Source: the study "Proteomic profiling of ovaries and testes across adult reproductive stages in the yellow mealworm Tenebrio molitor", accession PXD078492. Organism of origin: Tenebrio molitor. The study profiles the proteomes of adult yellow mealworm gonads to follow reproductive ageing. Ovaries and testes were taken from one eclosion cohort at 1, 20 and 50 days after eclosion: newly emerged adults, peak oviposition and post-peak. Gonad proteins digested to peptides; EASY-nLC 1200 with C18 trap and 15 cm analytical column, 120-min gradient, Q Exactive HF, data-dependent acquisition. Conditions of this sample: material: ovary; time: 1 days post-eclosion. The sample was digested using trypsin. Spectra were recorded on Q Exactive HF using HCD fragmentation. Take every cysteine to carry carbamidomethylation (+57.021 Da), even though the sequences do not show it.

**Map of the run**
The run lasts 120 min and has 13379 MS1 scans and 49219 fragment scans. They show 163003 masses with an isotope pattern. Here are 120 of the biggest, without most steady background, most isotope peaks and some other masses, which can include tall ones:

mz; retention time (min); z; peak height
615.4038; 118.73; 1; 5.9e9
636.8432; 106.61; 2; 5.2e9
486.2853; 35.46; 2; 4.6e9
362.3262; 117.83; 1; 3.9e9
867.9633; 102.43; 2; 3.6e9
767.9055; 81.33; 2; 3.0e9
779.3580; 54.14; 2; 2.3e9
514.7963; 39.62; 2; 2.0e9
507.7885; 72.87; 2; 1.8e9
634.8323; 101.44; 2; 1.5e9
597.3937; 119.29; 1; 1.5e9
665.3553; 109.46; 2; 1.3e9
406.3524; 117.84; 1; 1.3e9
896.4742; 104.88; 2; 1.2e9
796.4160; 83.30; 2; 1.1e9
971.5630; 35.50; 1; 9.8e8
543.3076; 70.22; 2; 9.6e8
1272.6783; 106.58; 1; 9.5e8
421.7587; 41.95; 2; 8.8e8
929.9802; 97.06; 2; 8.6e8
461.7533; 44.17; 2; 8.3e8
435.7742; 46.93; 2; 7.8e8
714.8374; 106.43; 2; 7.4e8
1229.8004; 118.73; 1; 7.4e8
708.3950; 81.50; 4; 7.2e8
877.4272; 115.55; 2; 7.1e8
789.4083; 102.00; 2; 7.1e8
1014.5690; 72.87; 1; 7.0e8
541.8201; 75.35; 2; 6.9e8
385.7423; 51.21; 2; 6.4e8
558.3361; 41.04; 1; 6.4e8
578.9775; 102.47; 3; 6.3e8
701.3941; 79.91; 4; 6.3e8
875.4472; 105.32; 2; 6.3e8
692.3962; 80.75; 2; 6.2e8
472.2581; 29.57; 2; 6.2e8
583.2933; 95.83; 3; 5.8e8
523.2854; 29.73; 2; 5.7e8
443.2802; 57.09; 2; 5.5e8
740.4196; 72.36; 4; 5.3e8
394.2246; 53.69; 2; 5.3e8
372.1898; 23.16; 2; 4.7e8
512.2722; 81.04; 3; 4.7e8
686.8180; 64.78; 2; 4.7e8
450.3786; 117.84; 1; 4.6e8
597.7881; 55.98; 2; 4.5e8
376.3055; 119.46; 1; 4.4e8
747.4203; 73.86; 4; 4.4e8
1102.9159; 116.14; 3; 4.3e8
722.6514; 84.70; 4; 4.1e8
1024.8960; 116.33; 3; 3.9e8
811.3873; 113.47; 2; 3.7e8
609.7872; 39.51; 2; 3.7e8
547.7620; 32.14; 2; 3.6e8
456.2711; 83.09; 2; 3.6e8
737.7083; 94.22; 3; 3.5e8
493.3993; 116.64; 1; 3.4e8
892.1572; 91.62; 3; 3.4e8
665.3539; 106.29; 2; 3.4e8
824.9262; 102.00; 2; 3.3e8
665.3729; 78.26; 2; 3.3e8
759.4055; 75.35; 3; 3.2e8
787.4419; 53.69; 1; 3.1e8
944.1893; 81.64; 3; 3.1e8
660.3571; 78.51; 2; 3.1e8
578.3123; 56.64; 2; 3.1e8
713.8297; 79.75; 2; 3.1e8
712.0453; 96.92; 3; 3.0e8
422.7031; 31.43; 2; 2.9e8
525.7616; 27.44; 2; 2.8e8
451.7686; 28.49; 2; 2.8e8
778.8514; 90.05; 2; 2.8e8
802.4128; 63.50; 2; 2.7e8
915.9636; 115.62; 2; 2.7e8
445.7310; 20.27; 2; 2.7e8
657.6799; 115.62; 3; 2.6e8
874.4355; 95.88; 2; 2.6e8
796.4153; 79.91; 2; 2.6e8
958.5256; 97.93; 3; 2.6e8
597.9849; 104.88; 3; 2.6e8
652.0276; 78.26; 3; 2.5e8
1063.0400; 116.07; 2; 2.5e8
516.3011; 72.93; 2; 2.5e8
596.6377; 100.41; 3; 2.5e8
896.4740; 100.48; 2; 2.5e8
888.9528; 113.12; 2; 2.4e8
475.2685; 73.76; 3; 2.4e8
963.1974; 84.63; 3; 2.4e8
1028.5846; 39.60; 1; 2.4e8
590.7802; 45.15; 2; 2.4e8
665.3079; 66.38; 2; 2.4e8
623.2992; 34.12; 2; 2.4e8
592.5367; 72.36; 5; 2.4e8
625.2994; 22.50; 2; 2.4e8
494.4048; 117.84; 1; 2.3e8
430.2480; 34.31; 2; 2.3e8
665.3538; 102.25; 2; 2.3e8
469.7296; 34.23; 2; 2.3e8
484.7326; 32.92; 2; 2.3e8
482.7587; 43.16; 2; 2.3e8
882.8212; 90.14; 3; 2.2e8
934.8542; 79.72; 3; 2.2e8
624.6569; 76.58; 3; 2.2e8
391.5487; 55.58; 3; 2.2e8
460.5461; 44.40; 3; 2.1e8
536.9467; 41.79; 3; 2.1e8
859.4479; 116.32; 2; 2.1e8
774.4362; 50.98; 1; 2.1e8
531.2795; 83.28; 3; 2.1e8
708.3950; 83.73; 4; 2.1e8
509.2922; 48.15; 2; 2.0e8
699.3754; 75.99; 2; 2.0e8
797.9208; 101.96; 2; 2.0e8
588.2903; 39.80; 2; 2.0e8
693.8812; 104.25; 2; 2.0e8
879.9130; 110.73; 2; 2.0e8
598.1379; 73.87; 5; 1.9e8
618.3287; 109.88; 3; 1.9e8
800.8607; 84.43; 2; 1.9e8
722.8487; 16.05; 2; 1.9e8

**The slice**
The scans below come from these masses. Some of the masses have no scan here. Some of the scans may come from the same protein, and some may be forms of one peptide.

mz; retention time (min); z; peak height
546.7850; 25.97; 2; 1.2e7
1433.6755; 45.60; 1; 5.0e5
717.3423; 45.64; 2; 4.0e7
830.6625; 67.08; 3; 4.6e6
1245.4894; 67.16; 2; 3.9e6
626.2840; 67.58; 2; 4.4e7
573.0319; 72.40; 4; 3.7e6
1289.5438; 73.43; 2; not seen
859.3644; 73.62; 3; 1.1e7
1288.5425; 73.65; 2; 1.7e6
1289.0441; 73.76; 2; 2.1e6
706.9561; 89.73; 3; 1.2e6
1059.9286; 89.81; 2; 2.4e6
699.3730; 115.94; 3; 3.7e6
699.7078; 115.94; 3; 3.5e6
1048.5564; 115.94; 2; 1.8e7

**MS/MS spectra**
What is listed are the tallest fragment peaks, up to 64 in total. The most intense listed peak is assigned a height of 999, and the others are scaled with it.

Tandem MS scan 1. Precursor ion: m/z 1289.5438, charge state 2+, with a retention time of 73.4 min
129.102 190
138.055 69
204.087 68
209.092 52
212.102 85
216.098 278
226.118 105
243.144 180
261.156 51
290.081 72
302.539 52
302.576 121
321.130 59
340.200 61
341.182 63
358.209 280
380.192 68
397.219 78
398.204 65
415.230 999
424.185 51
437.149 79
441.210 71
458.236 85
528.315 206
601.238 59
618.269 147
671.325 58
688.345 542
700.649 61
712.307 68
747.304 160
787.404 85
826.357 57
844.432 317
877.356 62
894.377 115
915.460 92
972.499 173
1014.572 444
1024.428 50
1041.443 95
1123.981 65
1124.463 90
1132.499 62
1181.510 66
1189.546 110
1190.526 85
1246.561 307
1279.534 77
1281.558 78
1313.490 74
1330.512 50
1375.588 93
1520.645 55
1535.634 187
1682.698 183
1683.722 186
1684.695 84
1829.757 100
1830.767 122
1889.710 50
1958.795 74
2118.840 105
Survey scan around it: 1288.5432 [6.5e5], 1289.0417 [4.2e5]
Ions assigned: 129.102 -> y1-18, 212.102 -> internal PN, 216.098 -> b2, 243.144 -> y2-18, 261.156 -> y2, 290.081 -> internal CE, 340.200 -> y3-18, 341.182 -> y3-17, 358.209 -> y3, 397.219 -> y4-18, 398.204 -> y4-17, 415.230 -> y4, 424.185 -> internal EFF, 437.149 -> internal CEF, 441.210 -> b4-17, 458.236 -> b4, 528.315 -> y5, 601.238 -> b5-17, 618.269 -> b5, 671.325 -> y6-17, 688.345 -> y6, 747.304 -> b6, 787.404 -> y7, 844.432 -> y8, 877.356 -> b7-17, 894.377 -> b7, 915.460 -> y9, 972.499 -> y10, 1024.428 -> b8-17, 1041.443 -> b8, 1123.981 -> y20^2, 1189.546 -> y12, 1246.561 -> y13, 1279.534 -> precursor-18^2, 1313.490 -> b10-17, 1330.512 -> b10, 1375.588 -> y14, 1535.634 -> y15, 1682.698 -> y16, 1829.757 -> y17, 1830.767 -> y17+i, 1958.795 -> y18, 2118.840 -> y19
Matches:
* NTNKCEFFCEGGCGAGVCIGPNK via the M+2 peak (prob. 0.99)
From: EMI domain-containing protein (GEV33_009888, A0A8J6LBA3)

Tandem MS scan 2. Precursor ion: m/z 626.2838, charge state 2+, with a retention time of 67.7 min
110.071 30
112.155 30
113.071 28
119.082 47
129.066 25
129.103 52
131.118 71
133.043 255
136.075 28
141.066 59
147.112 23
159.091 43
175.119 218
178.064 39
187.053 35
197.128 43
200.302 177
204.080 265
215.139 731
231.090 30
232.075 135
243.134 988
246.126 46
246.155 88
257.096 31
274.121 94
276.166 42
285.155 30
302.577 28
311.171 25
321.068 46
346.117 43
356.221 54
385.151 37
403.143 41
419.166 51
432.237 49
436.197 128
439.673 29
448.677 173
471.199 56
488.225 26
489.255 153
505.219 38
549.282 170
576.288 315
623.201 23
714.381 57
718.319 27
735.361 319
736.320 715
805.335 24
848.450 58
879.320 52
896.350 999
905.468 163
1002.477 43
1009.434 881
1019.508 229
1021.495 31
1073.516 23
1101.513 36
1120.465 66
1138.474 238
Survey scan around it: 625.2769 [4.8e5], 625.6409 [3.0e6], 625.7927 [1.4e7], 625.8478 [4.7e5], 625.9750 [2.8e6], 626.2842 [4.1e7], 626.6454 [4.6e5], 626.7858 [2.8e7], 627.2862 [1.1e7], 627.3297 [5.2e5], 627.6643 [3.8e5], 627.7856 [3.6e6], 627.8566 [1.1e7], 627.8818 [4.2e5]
Ions assigned: 133.043 -> immonium C(cam), 159.091 -> immonium W, 175.119 -> y1, 215.139 -> a2, 243.134 -> b2, 246.126 -> internal IC-28, 246.155 -> y2, 274.121 -> internal IC, 321.068 -> internal CC, 356.221 -> b3, 432.237 -> y3, 439.673 -> y7-18^2, 448.677 -> y7^2, 489.255 -> y4, 505.219 -> y8^2, 576.288 -> y5, 736.320 -> y6, 879.320 -> y7-17, 896.350 -> y7, 1009.434 -> y8, 1120.465 -> y9-18, 1138.474 -> y9
Matches:
* IEICCSGWAR (prob. 0.99)
From: EMI domain-containing protein (GEV33_009888, A0A8J6LBA3)

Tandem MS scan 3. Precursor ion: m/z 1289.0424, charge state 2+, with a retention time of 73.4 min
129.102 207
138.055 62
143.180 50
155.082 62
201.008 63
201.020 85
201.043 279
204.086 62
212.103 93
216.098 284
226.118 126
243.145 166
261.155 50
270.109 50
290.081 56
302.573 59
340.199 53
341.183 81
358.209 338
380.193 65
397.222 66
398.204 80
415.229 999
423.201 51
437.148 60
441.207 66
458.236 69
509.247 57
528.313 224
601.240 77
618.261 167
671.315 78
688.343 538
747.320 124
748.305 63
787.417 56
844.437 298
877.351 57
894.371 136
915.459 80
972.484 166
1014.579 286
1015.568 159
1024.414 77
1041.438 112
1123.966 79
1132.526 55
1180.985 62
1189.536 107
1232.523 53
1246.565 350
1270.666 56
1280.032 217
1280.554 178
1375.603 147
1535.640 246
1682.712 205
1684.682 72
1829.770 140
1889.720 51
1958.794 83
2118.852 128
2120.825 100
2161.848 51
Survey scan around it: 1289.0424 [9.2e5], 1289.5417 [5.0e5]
Ions assigned: 129.102 -> y1-18, 155.082 -> internal GP, 212.103 -> internal PN, 216.098 -> b2, 243.145 -> y2-18, 261.155 -> y2, 290.081 -> internal CE, 340.199 -> y3-18, 341.183 -> y3-17, 358.209 -> y3, 398.204 -> y4-17, 415.229 -> y4, 437.148 -> internal CEF, 441.207 -> b4-17, 458.236 -> b4, 528.313 -> y5, 601.240 -> b5-17, 618.261 -> b5, 671.315 -> y6-17, 688.343 -> y6, 747.320 -> b6, 787.417 -> y7, 844.437 -> y8, 877.351 -> b7-17, 894.371 -> b7, 915.459 -> y9, 972.484 -> y10, 1024.414 -> b8-17, 1041.438 -> b8, 1123.966 -> y20^2, 1132.526 -> y11, 1180.985 -> y21^2, 1189.536 -> y12, 1246.565 -> y13, 1280.032 -> precursor-17^2, 1375.603 -> y14, 1535.640 -> y15, 1682.712 -> y16, 1829.770 -> y17, 1958.794 -> y18, 2118.852 -> y19, 2161.848 -> b19
Matches:
* NTNKCEFFCEGGCGAGVCIGPNK via the M+1 peak (prob. 0.99)
From: EMI domain-containing protein (GEV33_009888, A0A8J6LBA3)

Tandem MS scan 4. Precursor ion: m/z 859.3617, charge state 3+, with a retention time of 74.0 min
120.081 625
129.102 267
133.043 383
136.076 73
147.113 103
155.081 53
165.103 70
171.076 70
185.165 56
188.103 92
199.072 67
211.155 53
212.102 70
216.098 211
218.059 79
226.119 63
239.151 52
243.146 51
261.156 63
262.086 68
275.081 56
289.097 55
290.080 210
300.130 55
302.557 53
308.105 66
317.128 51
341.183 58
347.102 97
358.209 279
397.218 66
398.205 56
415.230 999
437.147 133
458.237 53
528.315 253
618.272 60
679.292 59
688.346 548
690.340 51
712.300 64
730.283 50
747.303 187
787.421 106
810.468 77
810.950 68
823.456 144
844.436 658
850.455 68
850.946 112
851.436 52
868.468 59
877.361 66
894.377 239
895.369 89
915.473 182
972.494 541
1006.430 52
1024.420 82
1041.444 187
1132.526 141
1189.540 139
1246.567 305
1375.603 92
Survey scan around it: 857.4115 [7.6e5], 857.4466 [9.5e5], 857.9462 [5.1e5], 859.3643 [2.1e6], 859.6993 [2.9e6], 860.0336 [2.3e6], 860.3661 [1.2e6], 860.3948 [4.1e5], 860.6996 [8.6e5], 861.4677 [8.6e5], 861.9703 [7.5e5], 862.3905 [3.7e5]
Ions assigned: 120.081 -> immonium F, 129.102 -> y1-18, 133.043 -> immonium C(cam), 147.113 -> y1, 155.081 -> internal GP, 188.103 -> a2, 199.072 -> b2-17, 212.102 -> internal PN, 216.098 -> b2, 218.059 -> internal GC, 243.146 -> y2-18, 261.156 -> y2, 262.086 -> internal CE-28, 275.081 -> internal GGC, 289.097 -> internal CGA, 290.080 -> internal CE, 308.105 -> internal FC, 317.128 -> internal GVC, 341.183 -> y3-17, 347.102 -> internal CEG, 358.209 -> y3, 397.218 -> y4-18, 398.205 -> y4-17, 415.230 -> y4, 437.147 -> internal CEF, 458.237 -> b4, 528.315 -> y5, 618.272 -> b5, 688.346 -> y6, 730.283 -> b6-17, 747.303 -> b6, 787.421 -> y7, 844.436 -> y8, 894.377 -> b7, 915.473 -> y9, 972.494 -> y10, 1024.420 -> b8-17, 1041.444 -> b8, 1132.526 -> y11, 1189.540 -> y12, 1246.567 -> y13, 1375.603 -> y14
Matches:
* NTNKCEFFCEGGCGAGVCIGPNK (prob. 0.99)
From: EMI domain-containing protein (GEV33_009888, A0A8J6LBA3)

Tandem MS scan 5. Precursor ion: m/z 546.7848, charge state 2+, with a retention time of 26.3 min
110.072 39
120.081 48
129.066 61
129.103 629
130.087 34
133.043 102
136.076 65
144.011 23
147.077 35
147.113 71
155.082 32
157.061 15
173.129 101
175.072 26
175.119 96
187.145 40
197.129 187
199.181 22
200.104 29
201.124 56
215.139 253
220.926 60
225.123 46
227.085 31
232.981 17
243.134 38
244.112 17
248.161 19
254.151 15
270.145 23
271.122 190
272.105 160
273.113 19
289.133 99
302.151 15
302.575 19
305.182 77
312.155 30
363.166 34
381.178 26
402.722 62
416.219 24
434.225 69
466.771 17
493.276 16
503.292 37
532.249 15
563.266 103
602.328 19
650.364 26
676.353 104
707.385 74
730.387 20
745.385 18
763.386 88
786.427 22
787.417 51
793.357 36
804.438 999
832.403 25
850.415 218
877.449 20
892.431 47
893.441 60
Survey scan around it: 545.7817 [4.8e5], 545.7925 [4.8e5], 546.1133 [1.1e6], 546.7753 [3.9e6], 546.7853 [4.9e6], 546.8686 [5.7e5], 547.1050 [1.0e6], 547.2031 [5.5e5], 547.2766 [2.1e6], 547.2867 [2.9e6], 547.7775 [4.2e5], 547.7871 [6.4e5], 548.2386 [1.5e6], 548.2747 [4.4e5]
Ions assigned: 120.081 -> immonium F, 133.043 -> a1, 175.119 -> y1, 271.122 -> b2-18, 272.105 -> b2-17, 289.133 -> b2, 302.151 -> internal PGF, 402.722 -> y7^2, 466.771 -> y8^2, 503.292 -> y4, 650.364 -> y5, 707.385 -> y6, 786.427 -> y7-18, 787.417 -> y7-17, 804.438 -> y7
Matches:
* CKPGFTLNR (prob. 0.99)
From: EMI domain-containing protein (GEV33_009888, A0A8J6LBA3)

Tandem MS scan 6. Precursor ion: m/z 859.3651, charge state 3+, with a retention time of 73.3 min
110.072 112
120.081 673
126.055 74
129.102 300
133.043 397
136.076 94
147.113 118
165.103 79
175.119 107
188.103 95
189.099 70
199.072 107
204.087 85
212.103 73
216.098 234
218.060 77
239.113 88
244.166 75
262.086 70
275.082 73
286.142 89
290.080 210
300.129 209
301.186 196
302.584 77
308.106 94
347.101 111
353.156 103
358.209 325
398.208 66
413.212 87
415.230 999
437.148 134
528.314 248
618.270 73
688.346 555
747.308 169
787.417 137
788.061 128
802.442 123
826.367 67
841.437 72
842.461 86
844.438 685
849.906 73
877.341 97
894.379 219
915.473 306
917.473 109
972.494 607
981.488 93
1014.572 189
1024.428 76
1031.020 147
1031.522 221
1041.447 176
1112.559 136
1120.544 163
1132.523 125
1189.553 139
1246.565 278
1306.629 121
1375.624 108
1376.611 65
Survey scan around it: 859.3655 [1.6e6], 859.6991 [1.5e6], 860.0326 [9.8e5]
Same precursor as scan 4. The peaks in common include that scan's y6, y7, y8, y9, y10, y11, y12 and y13.
Ions assigned: 120.081 -> immonium F, 129.102 -> y1-18, 133.043 -> immonium C(cam), 147.113 -> y1, 188.103 -> a2, 199.072 -> b2-17, 212.103 -> internal PN, 216.098 -> b2, 218.060 -> internal GC, 262.086 -> internal CE-28, 275.082 -> internal GGC, 290.080 -> internal CE, 308.106 -> internal FC, 347.101 -> internal CEG, 358.209 -> y3, 398.208 -> y4-17, 415.230 -> y4, 437.148 -> internal CEF, 528.314 -> y5, 618.270 -> b5, 688.346 -> y6, 747.308 -> b6, 787.417 -> y7, 844.438 -> y8, 894.379 -> b7, 915.473 -> y9, 972.494 -> y10, 1024.428 -> b8-17, 1041.447 -> b8, 1132.523 -> y11, 1189.553 -> y12, 1246.565 -> y13
Matches:
* NTNKCEFFCEGGCGAGVCIGPNK (prob. 0.99)
From: EMI domain-containing protein (GEV33_009888, A0A8J6LBA3)

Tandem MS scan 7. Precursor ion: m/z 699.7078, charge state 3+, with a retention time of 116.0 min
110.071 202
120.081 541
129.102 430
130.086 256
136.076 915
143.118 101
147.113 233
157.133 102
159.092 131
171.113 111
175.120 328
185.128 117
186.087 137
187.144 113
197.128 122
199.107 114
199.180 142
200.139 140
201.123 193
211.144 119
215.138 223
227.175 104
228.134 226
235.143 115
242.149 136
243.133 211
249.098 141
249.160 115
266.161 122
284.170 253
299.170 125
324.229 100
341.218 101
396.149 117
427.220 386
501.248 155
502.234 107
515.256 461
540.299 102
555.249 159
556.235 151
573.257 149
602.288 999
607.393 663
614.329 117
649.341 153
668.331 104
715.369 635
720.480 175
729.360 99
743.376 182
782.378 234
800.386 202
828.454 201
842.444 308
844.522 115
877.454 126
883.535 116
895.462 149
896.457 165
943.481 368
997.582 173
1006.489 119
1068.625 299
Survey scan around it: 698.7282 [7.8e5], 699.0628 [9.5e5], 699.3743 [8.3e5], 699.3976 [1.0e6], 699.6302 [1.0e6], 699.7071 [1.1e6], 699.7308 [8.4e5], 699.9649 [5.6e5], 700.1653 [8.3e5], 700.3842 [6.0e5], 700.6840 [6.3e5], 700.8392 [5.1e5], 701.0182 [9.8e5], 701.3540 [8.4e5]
Ions assigned: 175.120 -> y1, 242.149 -> b3, 427.220 -> internal EVPT, 501.248 -> b5, 502.234 -> internal CVLE, 515.256 -> y4, 540.299 -> internal PTIDL, 602.288 -> y5, 614.329 -> b6, 715.369 -> y6, 743.376 -> b7, 828.454 -> y7, 842.444 -> b8, 943.481 -> y8
Matches:
* AGICVLEVPTIDLISPQDR via the M+1 peak (prob. 0.98)
From: EMI domain-containing protein (GEV33_009888, A0A8J6LBA3)

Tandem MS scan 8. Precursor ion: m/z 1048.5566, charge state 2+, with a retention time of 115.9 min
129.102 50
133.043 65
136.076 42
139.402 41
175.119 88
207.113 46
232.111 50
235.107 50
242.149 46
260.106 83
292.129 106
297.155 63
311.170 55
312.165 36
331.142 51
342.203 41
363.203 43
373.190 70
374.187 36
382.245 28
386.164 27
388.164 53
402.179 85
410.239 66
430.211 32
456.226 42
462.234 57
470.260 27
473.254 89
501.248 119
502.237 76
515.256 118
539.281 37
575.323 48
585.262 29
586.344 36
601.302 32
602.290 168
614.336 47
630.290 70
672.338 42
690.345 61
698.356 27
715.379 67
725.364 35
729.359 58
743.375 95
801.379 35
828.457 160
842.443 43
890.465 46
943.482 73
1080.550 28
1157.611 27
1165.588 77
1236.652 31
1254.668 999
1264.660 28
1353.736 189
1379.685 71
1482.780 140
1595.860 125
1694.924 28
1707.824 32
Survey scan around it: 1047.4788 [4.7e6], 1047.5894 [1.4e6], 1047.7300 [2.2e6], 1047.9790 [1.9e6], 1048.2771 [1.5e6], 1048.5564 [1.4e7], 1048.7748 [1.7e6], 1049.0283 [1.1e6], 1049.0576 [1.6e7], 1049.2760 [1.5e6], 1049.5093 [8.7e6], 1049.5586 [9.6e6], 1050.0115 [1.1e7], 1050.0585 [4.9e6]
Ions assigned: 133.043 -> immonium C(cam), 175.119 -> y1, 232.111 -> internal CV-28, 242.149 -> b3, 260.106 -> internal CV, 331.142 -> internal GIC, 342.203 -> internal VLE, 373.190 -> internal ICV, 374.187 -> a4, 402.179 -> b4, 430.211 -> internal GICV, 473.254 -> a5, 501.248 -> b5, 515.256 -> y4, 585.262 -> y5-17, 602.290 -> y5, 614.336 -> b6, 715.379 -> y6, 725.364 -> b7-18, 743.375 -> b7, 828.457 -> y7, 842.443 -> b8, 943.482 -> y8, 1157.611 -> y10, 1236.652 -> y11-18, 1254.668 -> y11, 1353.736 -> y12, 1482.780 -> y13, 1595.860 -> y14, 1694.924 -> y15
Matches:
* AGICVLEVPTIDLISPQDR (prob. 0.99)
From: EMI domain-containing protein (GEV33_009888, A0A8J6LBA3)

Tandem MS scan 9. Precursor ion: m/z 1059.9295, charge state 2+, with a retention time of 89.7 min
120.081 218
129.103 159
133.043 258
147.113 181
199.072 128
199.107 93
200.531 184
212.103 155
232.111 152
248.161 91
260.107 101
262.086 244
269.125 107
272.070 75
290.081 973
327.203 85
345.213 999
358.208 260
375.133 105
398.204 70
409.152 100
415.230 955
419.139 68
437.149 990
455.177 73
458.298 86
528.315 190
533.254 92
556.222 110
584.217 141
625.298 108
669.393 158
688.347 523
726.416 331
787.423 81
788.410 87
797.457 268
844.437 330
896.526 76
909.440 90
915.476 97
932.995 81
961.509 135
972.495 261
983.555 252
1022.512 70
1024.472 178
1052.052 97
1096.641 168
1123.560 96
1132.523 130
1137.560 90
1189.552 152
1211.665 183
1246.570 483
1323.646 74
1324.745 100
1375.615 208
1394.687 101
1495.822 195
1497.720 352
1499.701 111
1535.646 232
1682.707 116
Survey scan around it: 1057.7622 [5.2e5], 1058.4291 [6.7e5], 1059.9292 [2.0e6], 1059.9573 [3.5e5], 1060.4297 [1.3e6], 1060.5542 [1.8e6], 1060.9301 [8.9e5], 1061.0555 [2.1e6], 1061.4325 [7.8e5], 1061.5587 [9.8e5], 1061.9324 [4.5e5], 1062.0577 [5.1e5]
Against scan 4, the neutral mass is about 457.22 Da lighter. Recurring here: that scan's y7, y8, y9, y10, y11, y12, y13 and y14. Shifted by that mass: scan 4's b6 to 290.081 (b2 here), b7 to 437.149 (b3 here), b8 to 584.217 (b4 here).
Ions assigned: 120.081 -> immonium F, 129.103 -> y1-18, 133.043 -> a1, 147.113 -> y1, 212.103 -> internal PN, 232.111 -> internal VC-28, 260.107 -> internal VC, 262.086 -> a2, 269.125 -> internal GPN, 272.070 -> b2-18, 290.081 -> b2, 358.208 -> y3, 398.204 -> y4-17, 409.152 -> a3, 415.230 -> y4, 419.139 -> b3-18, 437.149 -> b3, 455.177 -> internal FFC, 528.315 -> y5, 556.222 -> a4, 584.217 -> b4, 688.347 -> y6, 787.423 -> y7, 844.437 -> y8, 915.476 -> y9, 972.495 -> y10, 1132.523 -> y11, 1189.552 -> y12, 1246.570 -> y13, 1375.615 -> y14, 1535.646 -> y15, 1682.707 -> y16
Matches:
* CEFFCEGGCGAGVCIGPNK (prob. 0.99)
From: EMI domain-containing protein (GEV33_009888, A0A8J6LBA3)

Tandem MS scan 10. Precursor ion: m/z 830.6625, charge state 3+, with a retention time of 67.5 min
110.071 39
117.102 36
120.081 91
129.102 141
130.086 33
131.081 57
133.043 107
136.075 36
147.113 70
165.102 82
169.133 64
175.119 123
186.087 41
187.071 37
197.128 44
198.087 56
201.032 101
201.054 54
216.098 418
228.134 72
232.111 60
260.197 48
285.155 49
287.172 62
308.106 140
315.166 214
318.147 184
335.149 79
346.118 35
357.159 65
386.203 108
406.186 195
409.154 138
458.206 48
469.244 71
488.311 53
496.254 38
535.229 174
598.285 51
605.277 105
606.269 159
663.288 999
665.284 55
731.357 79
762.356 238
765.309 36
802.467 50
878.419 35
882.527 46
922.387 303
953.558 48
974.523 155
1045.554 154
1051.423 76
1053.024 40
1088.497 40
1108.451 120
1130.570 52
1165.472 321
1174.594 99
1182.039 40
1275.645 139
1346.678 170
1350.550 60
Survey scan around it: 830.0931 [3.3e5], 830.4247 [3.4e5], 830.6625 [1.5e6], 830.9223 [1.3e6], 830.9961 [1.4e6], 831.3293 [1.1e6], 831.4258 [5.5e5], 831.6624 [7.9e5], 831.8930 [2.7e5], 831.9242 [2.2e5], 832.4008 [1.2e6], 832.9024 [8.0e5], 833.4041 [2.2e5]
Ions assigned: 120.081 -> immonium F, 133.043 -> immonium C(cam), 169.133 -> internal PV-28, 175.119 -> y1, 186.087 -> internal GQ, 187.071 -> internal GE, 197.128 -> internal PV, 198.087 -> internal TGG-18, 216.098 -> internal TGG, 228.134 -> internal VGA, 308.106 -> b2, 335.149 -> y2, 346.118 -> internal CGQ, 357.159 -> internal PVC, 406.186 -> y3, 409.154 -> b3, 458.206 -> internal CTPV, 535.229 -> y4, 605.277 -> b5, 606.269 -> y5, 663.288 -> y6, 762.356 -> y7, 765.309 -> b6, 922.387 -> y8, 1051.423 -> y9, 1108.451 -> y10, 1165.472 -> y11, 1350.550 -> y13
Matches:
* FCTPVCTGGCGQGGECVGAEACR (prob. 0.99)
From: EMI domain-containing protein (GEV33_009888, A0A8J6LBA3)

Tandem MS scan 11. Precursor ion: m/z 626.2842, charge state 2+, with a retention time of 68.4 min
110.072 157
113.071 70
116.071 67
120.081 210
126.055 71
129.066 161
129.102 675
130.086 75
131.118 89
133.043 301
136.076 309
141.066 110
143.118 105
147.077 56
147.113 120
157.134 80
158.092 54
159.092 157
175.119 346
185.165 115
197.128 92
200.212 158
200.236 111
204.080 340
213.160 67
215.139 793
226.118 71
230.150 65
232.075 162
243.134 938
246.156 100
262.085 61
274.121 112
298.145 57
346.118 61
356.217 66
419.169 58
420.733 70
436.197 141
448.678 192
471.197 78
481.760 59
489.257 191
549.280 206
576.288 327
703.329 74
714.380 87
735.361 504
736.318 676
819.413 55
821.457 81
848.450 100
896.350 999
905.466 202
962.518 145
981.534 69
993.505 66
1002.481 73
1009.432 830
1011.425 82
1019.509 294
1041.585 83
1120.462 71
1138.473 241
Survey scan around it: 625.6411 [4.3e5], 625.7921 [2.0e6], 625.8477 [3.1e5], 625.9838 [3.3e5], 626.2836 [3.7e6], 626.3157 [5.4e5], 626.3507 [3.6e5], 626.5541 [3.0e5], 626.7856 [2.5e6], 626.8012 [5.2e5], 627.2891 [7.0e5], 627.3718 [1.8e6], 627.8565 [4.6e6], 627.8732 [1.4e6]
The same precursor as scan 2. Recurring here: scan 2's y2, y4, y5, y6, y7, y7^2, y8 and y9.
Ions assigned: 133.043 -> immonium C(cam), 158.092 -> y1-17, 159.092 -> immonium W, 175.119 -> y1, 215.139 -> a2, 243.134 -> b2, 246.156 -> y2, 274.121 -> internal IC, 356.217 -> b3, 448.678 -> y7^2, 489.257 -> y4, 576.288 -> y5, 736.318 -> y6, 896.350 -> y7, 1009.432 -> y8, 1120.462 -> y9-18, 1138.473 -> y9
Matches:
* IEICCSGWAR (prob. 0.99)
From: EMI domain-containing protein (GEV33_009888, A0A8J6LBA3)

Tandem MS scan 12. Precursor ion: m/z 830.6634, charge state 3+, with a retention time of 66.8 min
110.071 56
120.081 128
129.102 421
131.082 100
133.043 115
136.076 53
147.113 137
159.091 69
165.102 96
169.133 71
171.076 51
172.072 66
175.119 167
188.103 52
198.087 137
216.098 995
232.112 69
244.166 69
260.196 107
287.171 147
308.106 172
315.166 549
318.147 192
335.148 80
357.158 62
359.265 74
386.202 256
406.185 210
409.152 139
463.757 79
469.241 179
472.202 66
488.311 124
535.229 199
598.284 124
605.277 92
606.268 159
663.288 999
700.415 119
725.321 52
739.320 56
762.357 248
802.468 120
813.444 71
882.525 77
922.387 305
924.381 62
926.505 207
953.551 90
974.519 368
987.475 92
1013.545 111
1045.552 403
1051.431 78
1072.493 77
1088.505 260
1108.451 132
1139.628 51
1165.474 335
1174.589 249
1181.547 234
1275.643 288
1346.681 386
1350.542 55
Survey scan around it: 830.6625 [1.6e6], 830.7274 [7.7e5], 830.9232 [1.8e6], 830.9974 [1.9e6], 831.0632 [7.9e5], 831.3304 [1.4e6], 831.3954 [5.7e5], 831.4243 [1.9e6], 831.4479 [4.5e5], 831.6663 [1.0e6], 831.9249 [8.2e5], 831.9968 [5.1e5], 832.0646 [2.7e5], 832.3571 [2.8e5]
Same precursor as scan 10. Recurring here: that scan's y5, y6, y7, y8, y9, y10, y11 and y13.
Ions assigned: 120.081 -> immonium F, 133.043 -> immonium C(cam), 175.119 -> y1, 198.087 -> internal TGG-18, 216.098 -> internal TGG, 308.106 -> b2, 335.148 -> y2, 357.158 -> internal PVC, 406.185 -> y3, 409.152 -> b3, 535.229 -> y4, 605.277 -> b5, 606.268 -> y5, 663.288 -> y6, 762.357 -> y7, 922.387 -> y8, 1051.431 -> y9, 1108.451 -> y10, 1165.474 -> y11, 1350.542 -> y13
Matches:
* FCTPVCTGGCGQGGECVGAEACR (prob. 0.99)
From: EMI domain-containing protein (GEV33_009888, A0A8J6LBA3)

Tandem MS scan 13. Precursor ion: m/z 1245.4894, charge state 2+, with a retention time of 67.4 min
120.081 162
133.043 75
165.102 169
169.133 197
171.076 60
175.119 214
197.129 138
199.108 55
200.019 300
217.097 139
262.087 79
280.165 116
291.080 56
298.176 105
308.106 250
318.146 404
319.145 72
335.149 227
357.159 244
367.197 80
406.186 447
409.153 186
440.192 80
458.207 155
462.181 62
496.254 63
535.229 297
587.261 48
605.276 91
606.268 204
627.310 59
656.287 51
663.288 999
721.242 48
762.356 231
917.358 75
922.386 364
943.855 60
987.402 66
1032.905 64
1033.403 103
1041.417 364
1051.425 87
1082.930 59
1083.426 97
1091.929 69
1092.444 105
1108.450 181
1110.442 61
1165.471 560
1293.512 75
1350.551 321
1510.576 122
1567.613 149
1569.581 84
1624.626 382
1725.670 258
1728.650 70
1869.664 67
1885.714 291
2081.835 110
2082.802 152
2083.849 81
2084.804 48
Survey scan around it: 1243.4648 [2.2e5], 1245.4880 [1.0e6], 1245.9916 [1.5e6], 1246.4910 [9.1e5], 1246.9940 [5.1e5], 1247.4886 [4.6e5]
Same neutral mass as scan 10, at another charge and at about the same time. Recurring here: that scan's y5, y6, y7, y8, y9, y10, y11 and y13.
Ions assigned: 120.081 -> immonium F, 133.043 -> immonium C(cam), 169.133 -> internal PV-28, 175.119 -> y1, 197.129 -> internal PV, 199.108 -> internal TP, 262.087 -> internal CT, 280.165 -> internal TPV-18, 298.176 -> internal TPV, 308.106 -> b2, 335.149 -> y2, 357.159 -> internal PVC, 406.186 -> y3, 409.153 -> b3, 458.207 -> internal CTPV, 535.229 -> y4, 587.261 -> b5-18, 605.276 -> b5, 606.268 -> y5, 663.288 -> y6, 762.356 -> y7, 922.386 -> y8, 1032.905 -> y20-17^2, 1033.403 -> y20-17^2+i, 1041.417 -> y20^2, 1051.425 -> y9, 1082.930 -> y21-18^2, 1083.426 -> y21-17^2, 1108.450 -> y10, 1165.471 -> y11, 1350.551 -> y13, 1510.576 -> y14, 1567.613 -> y15, 1624.626 -> y16, 1725.670 -> y17, 1885.714 -> y18, 2081.835 -> y20, 2084.804 -> b20
Matches:
* FCTPVCTGGCGQGGECVGAEACR (prob. 0.99)
From: EMI domain-containing protein (GEV33_009888, A0A8J6LBA3)

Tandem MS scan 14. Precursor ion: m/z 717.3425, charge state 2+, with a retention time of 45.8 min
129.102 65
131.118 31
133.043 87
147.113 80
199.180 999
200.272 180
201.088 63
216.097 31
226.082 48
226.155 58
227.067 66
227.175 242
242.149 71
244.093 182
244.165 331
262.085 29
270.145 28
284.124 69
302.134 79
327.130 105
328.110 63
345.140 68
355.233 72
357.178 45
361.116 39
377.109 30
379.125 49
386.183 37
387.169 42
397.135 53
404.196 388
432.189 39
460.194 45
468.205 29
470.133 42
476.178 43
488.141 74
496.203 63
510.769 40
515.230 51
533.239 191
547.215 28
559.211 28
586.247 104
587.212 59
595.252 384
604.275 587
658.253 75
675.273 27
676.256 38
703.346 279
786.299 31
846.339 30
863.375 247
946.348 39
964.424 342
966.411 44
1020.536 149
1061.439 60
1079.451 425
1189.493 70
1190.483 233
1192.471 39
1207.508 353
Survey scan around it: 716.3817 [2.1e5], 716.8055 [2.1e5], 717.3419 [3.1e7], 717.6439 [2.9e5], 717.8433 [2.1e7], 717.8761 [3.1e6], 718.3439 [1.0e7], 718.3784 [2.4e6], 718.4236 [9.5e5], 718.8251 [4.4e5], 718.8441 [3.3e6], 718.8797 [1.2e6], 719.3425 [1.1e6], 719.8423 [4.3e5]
Ions assigned: 129.102 -> y1-18, 133.043 -> immonium C(cam), 147.113 -> y1, 199.180 -> a2, 201.088 -> internal AE, 216.097 -> internal QD-28, 226.155 -> y2-18, 227.175 -> b2, 242.149 -> internal IQ, 244.093 -> internal QD, 244.165 -> y2, 262.085 -> internal TC, 327.130 -> internal QDT-18, 345.140 -> internal QDT, 355.233 -> b3, 357.178 -> internal IQD, 361.116 -> internal AEC, 377.109 -> internal DTC, 386.183 -> y3-18, 387.169 -> y3-17, 404.196 -> y3, 432.189 -> y7^2, 476.178 -> internal DTCV, 515.230 -> y4-18, 533.239 -> y4, 595.252 -> y10-18^2, 604.275 -> y5, 703.346 -> y6, 863.375 -> y7, 964.424 -> y8, 1061.439 -> y9-18, 1079.451 -> y9, 1189.493 -> y10-18, 1190.483 -> y10-17, 1207.508 -> y10
Matches:
* LIQDTCVAECPK (prob. 0.99)
From: EMI domain-containing protein (GEV33_009888, A0A8J6LBA3)

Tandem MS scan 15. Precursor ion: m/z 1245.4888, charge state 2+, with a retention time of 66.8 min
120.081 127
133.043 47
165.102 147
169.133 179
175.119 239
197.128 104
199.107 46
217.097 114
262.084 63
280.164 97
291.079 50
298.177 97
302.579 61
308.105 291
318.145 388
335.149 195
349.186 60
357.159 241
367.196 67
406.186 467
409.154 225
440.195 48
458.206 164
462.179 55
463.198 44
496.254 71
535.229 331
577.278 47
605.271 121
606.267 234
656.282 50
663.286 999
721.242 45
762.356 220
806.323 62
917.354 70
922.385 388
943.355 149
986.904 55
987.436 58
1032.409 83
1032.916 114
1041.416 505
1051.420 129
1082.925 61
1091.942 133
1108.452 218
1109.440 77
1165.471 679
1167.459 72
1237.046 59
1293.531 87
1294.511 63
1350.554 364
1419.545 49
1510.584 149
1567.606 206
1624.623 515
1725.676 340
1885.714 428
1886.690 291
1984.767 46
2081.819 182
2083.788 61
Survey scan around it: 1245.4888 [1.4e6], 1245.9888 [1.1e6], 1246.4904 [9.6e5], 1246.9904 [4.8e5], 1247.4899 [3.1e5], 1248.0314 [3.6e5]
The same precursor as scan 13. Shared peaks include that scan's y13, y14, y15, y16, y17, y18, y20 and y20^2.
Ions assigned: 120.081 -> immonium F, 133.043 -> immonium C(cam), 169.133 -> internal PV-28, 175.119 -> y1, 197.128 -> internal PV, 199.107 -> internal TP, 262.084 -> internal CT, 280.164 -> internal TPV-18, 298.177 -> internal TPV, 308.105 -> b2, 335.149 -> y2, 357.159 -> internal PVC, 406.186 -> y3, 409.154 -> b3, 458.206 -> internal CTPV, 535.229 -> y4, 577.278 -> a5, 605.271 -> b5, 606.267 -> y5, 663.286 -> y6, 762.356 -> y7, 922.385 -> y8, 943.355 -> y18^2, 1032.409 -> y20-18^2, 1032.916 -> y20-18^2+i, 1041.416 -> y20^2, 1051.420 -> y9, 1082.925 -> y21-18^2, 1091.942 -> y21^2, 1108.452 -> y10, 1165.471 -> y11, 1293.531 -> y12, 1350.554 -> y13, 1510.584 -> y14, 1567.606 -> y15, 1624.623 -> y16, 1725.676 -> y17, 1885.714 -> y18, 1984.767 -> y19, 2081.819 -> y20
Matches:
* FCTPVCTGGCGQGGECVGAEACR (prob. 0.99)
From: EMI domain-containing protein (GEV33_009888, A0A8J6LBA3)

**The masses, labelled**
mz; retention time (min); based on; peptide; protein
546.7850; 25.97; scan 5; CKPGFTLNR; EMI domain-containing protein (A0A8J6LBA3)
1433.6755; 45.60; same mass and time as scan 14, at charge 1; LIQDTCVAECPK; EMI domain-containing protein (A0A8J6LBA3)
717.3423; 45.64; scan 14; LIQDTCVAECPK; EMI domain-containing protein (A0A8J6LBA3)
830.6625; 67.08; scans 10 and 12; FCTPVCTGGCGQGGECVGAEACR; EMI domain-containing protein (A0A8J6LBA3)
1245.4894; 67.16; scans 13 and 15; FCTPVCTGGCGQGGECVGAEACR; EMI domain-containing protein (A0A8J6LBA3)
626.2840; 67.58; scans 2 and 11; IEICCSGWAR; EMI domain-containing protein (A0A8J6LBA3)
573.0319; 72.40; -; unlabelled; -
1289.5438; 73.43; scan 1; NTNKCEFFCEGGCGAGVCIGPNK via the M+2 peak; EMI domain-containing protein (A0A8J6LBA3)
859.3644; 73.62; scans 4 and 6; NTNKCEFFCEGGCGAGVCIGPNK; EMI domain-containing protein (A0A8J6LBA3)
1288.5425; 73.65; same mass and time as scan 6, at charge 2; NTNKCEFFCEGGCGAGVCIGPNK; EMI domain-containing protein (A0A8J6LBA3)
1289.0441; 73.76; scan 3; NTNKCEFFCEGGCGAGVCIGPNK via the M+1 peak; EMI domain-containing protein (A0A8J6LBA3)
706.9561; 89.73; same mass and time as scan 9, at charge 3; CEFFCEGGCGAGVCIGPNK; EMI domain-containing protein (A0A8J6LBA3)
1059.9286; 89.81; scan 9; CEFFCEGGCGAGVCIGPNK; EMI domain-containing protein (A0A8J6LBA3)
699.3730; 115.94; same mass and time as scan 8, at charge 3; AGICVLEVPTIDLISPQDR; EMI domain-containing protein (A0A8J6LBA3)
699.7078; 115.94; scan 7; AGICVLEVPTIDLISPQDR via the M+1 peak; EMI domain-containing protein (A0A8J6LBA3)
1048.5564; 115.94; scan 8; AGICVLEVPTIDLISPQDR; EMI domain-containing protein (A0A8J6LBA3)

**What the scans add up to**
- Scans 1, 2, 3, 4, 5, 6, 7, 8, 9, 10, 11, 12, 13, 14 and 15: 7 peptides of EMI domain-containing protein (GEV33_009888, A0A8J6LBA3). These scans cover residues 540-558, 576-585, 659-713 and 722-733 of its 853 residues.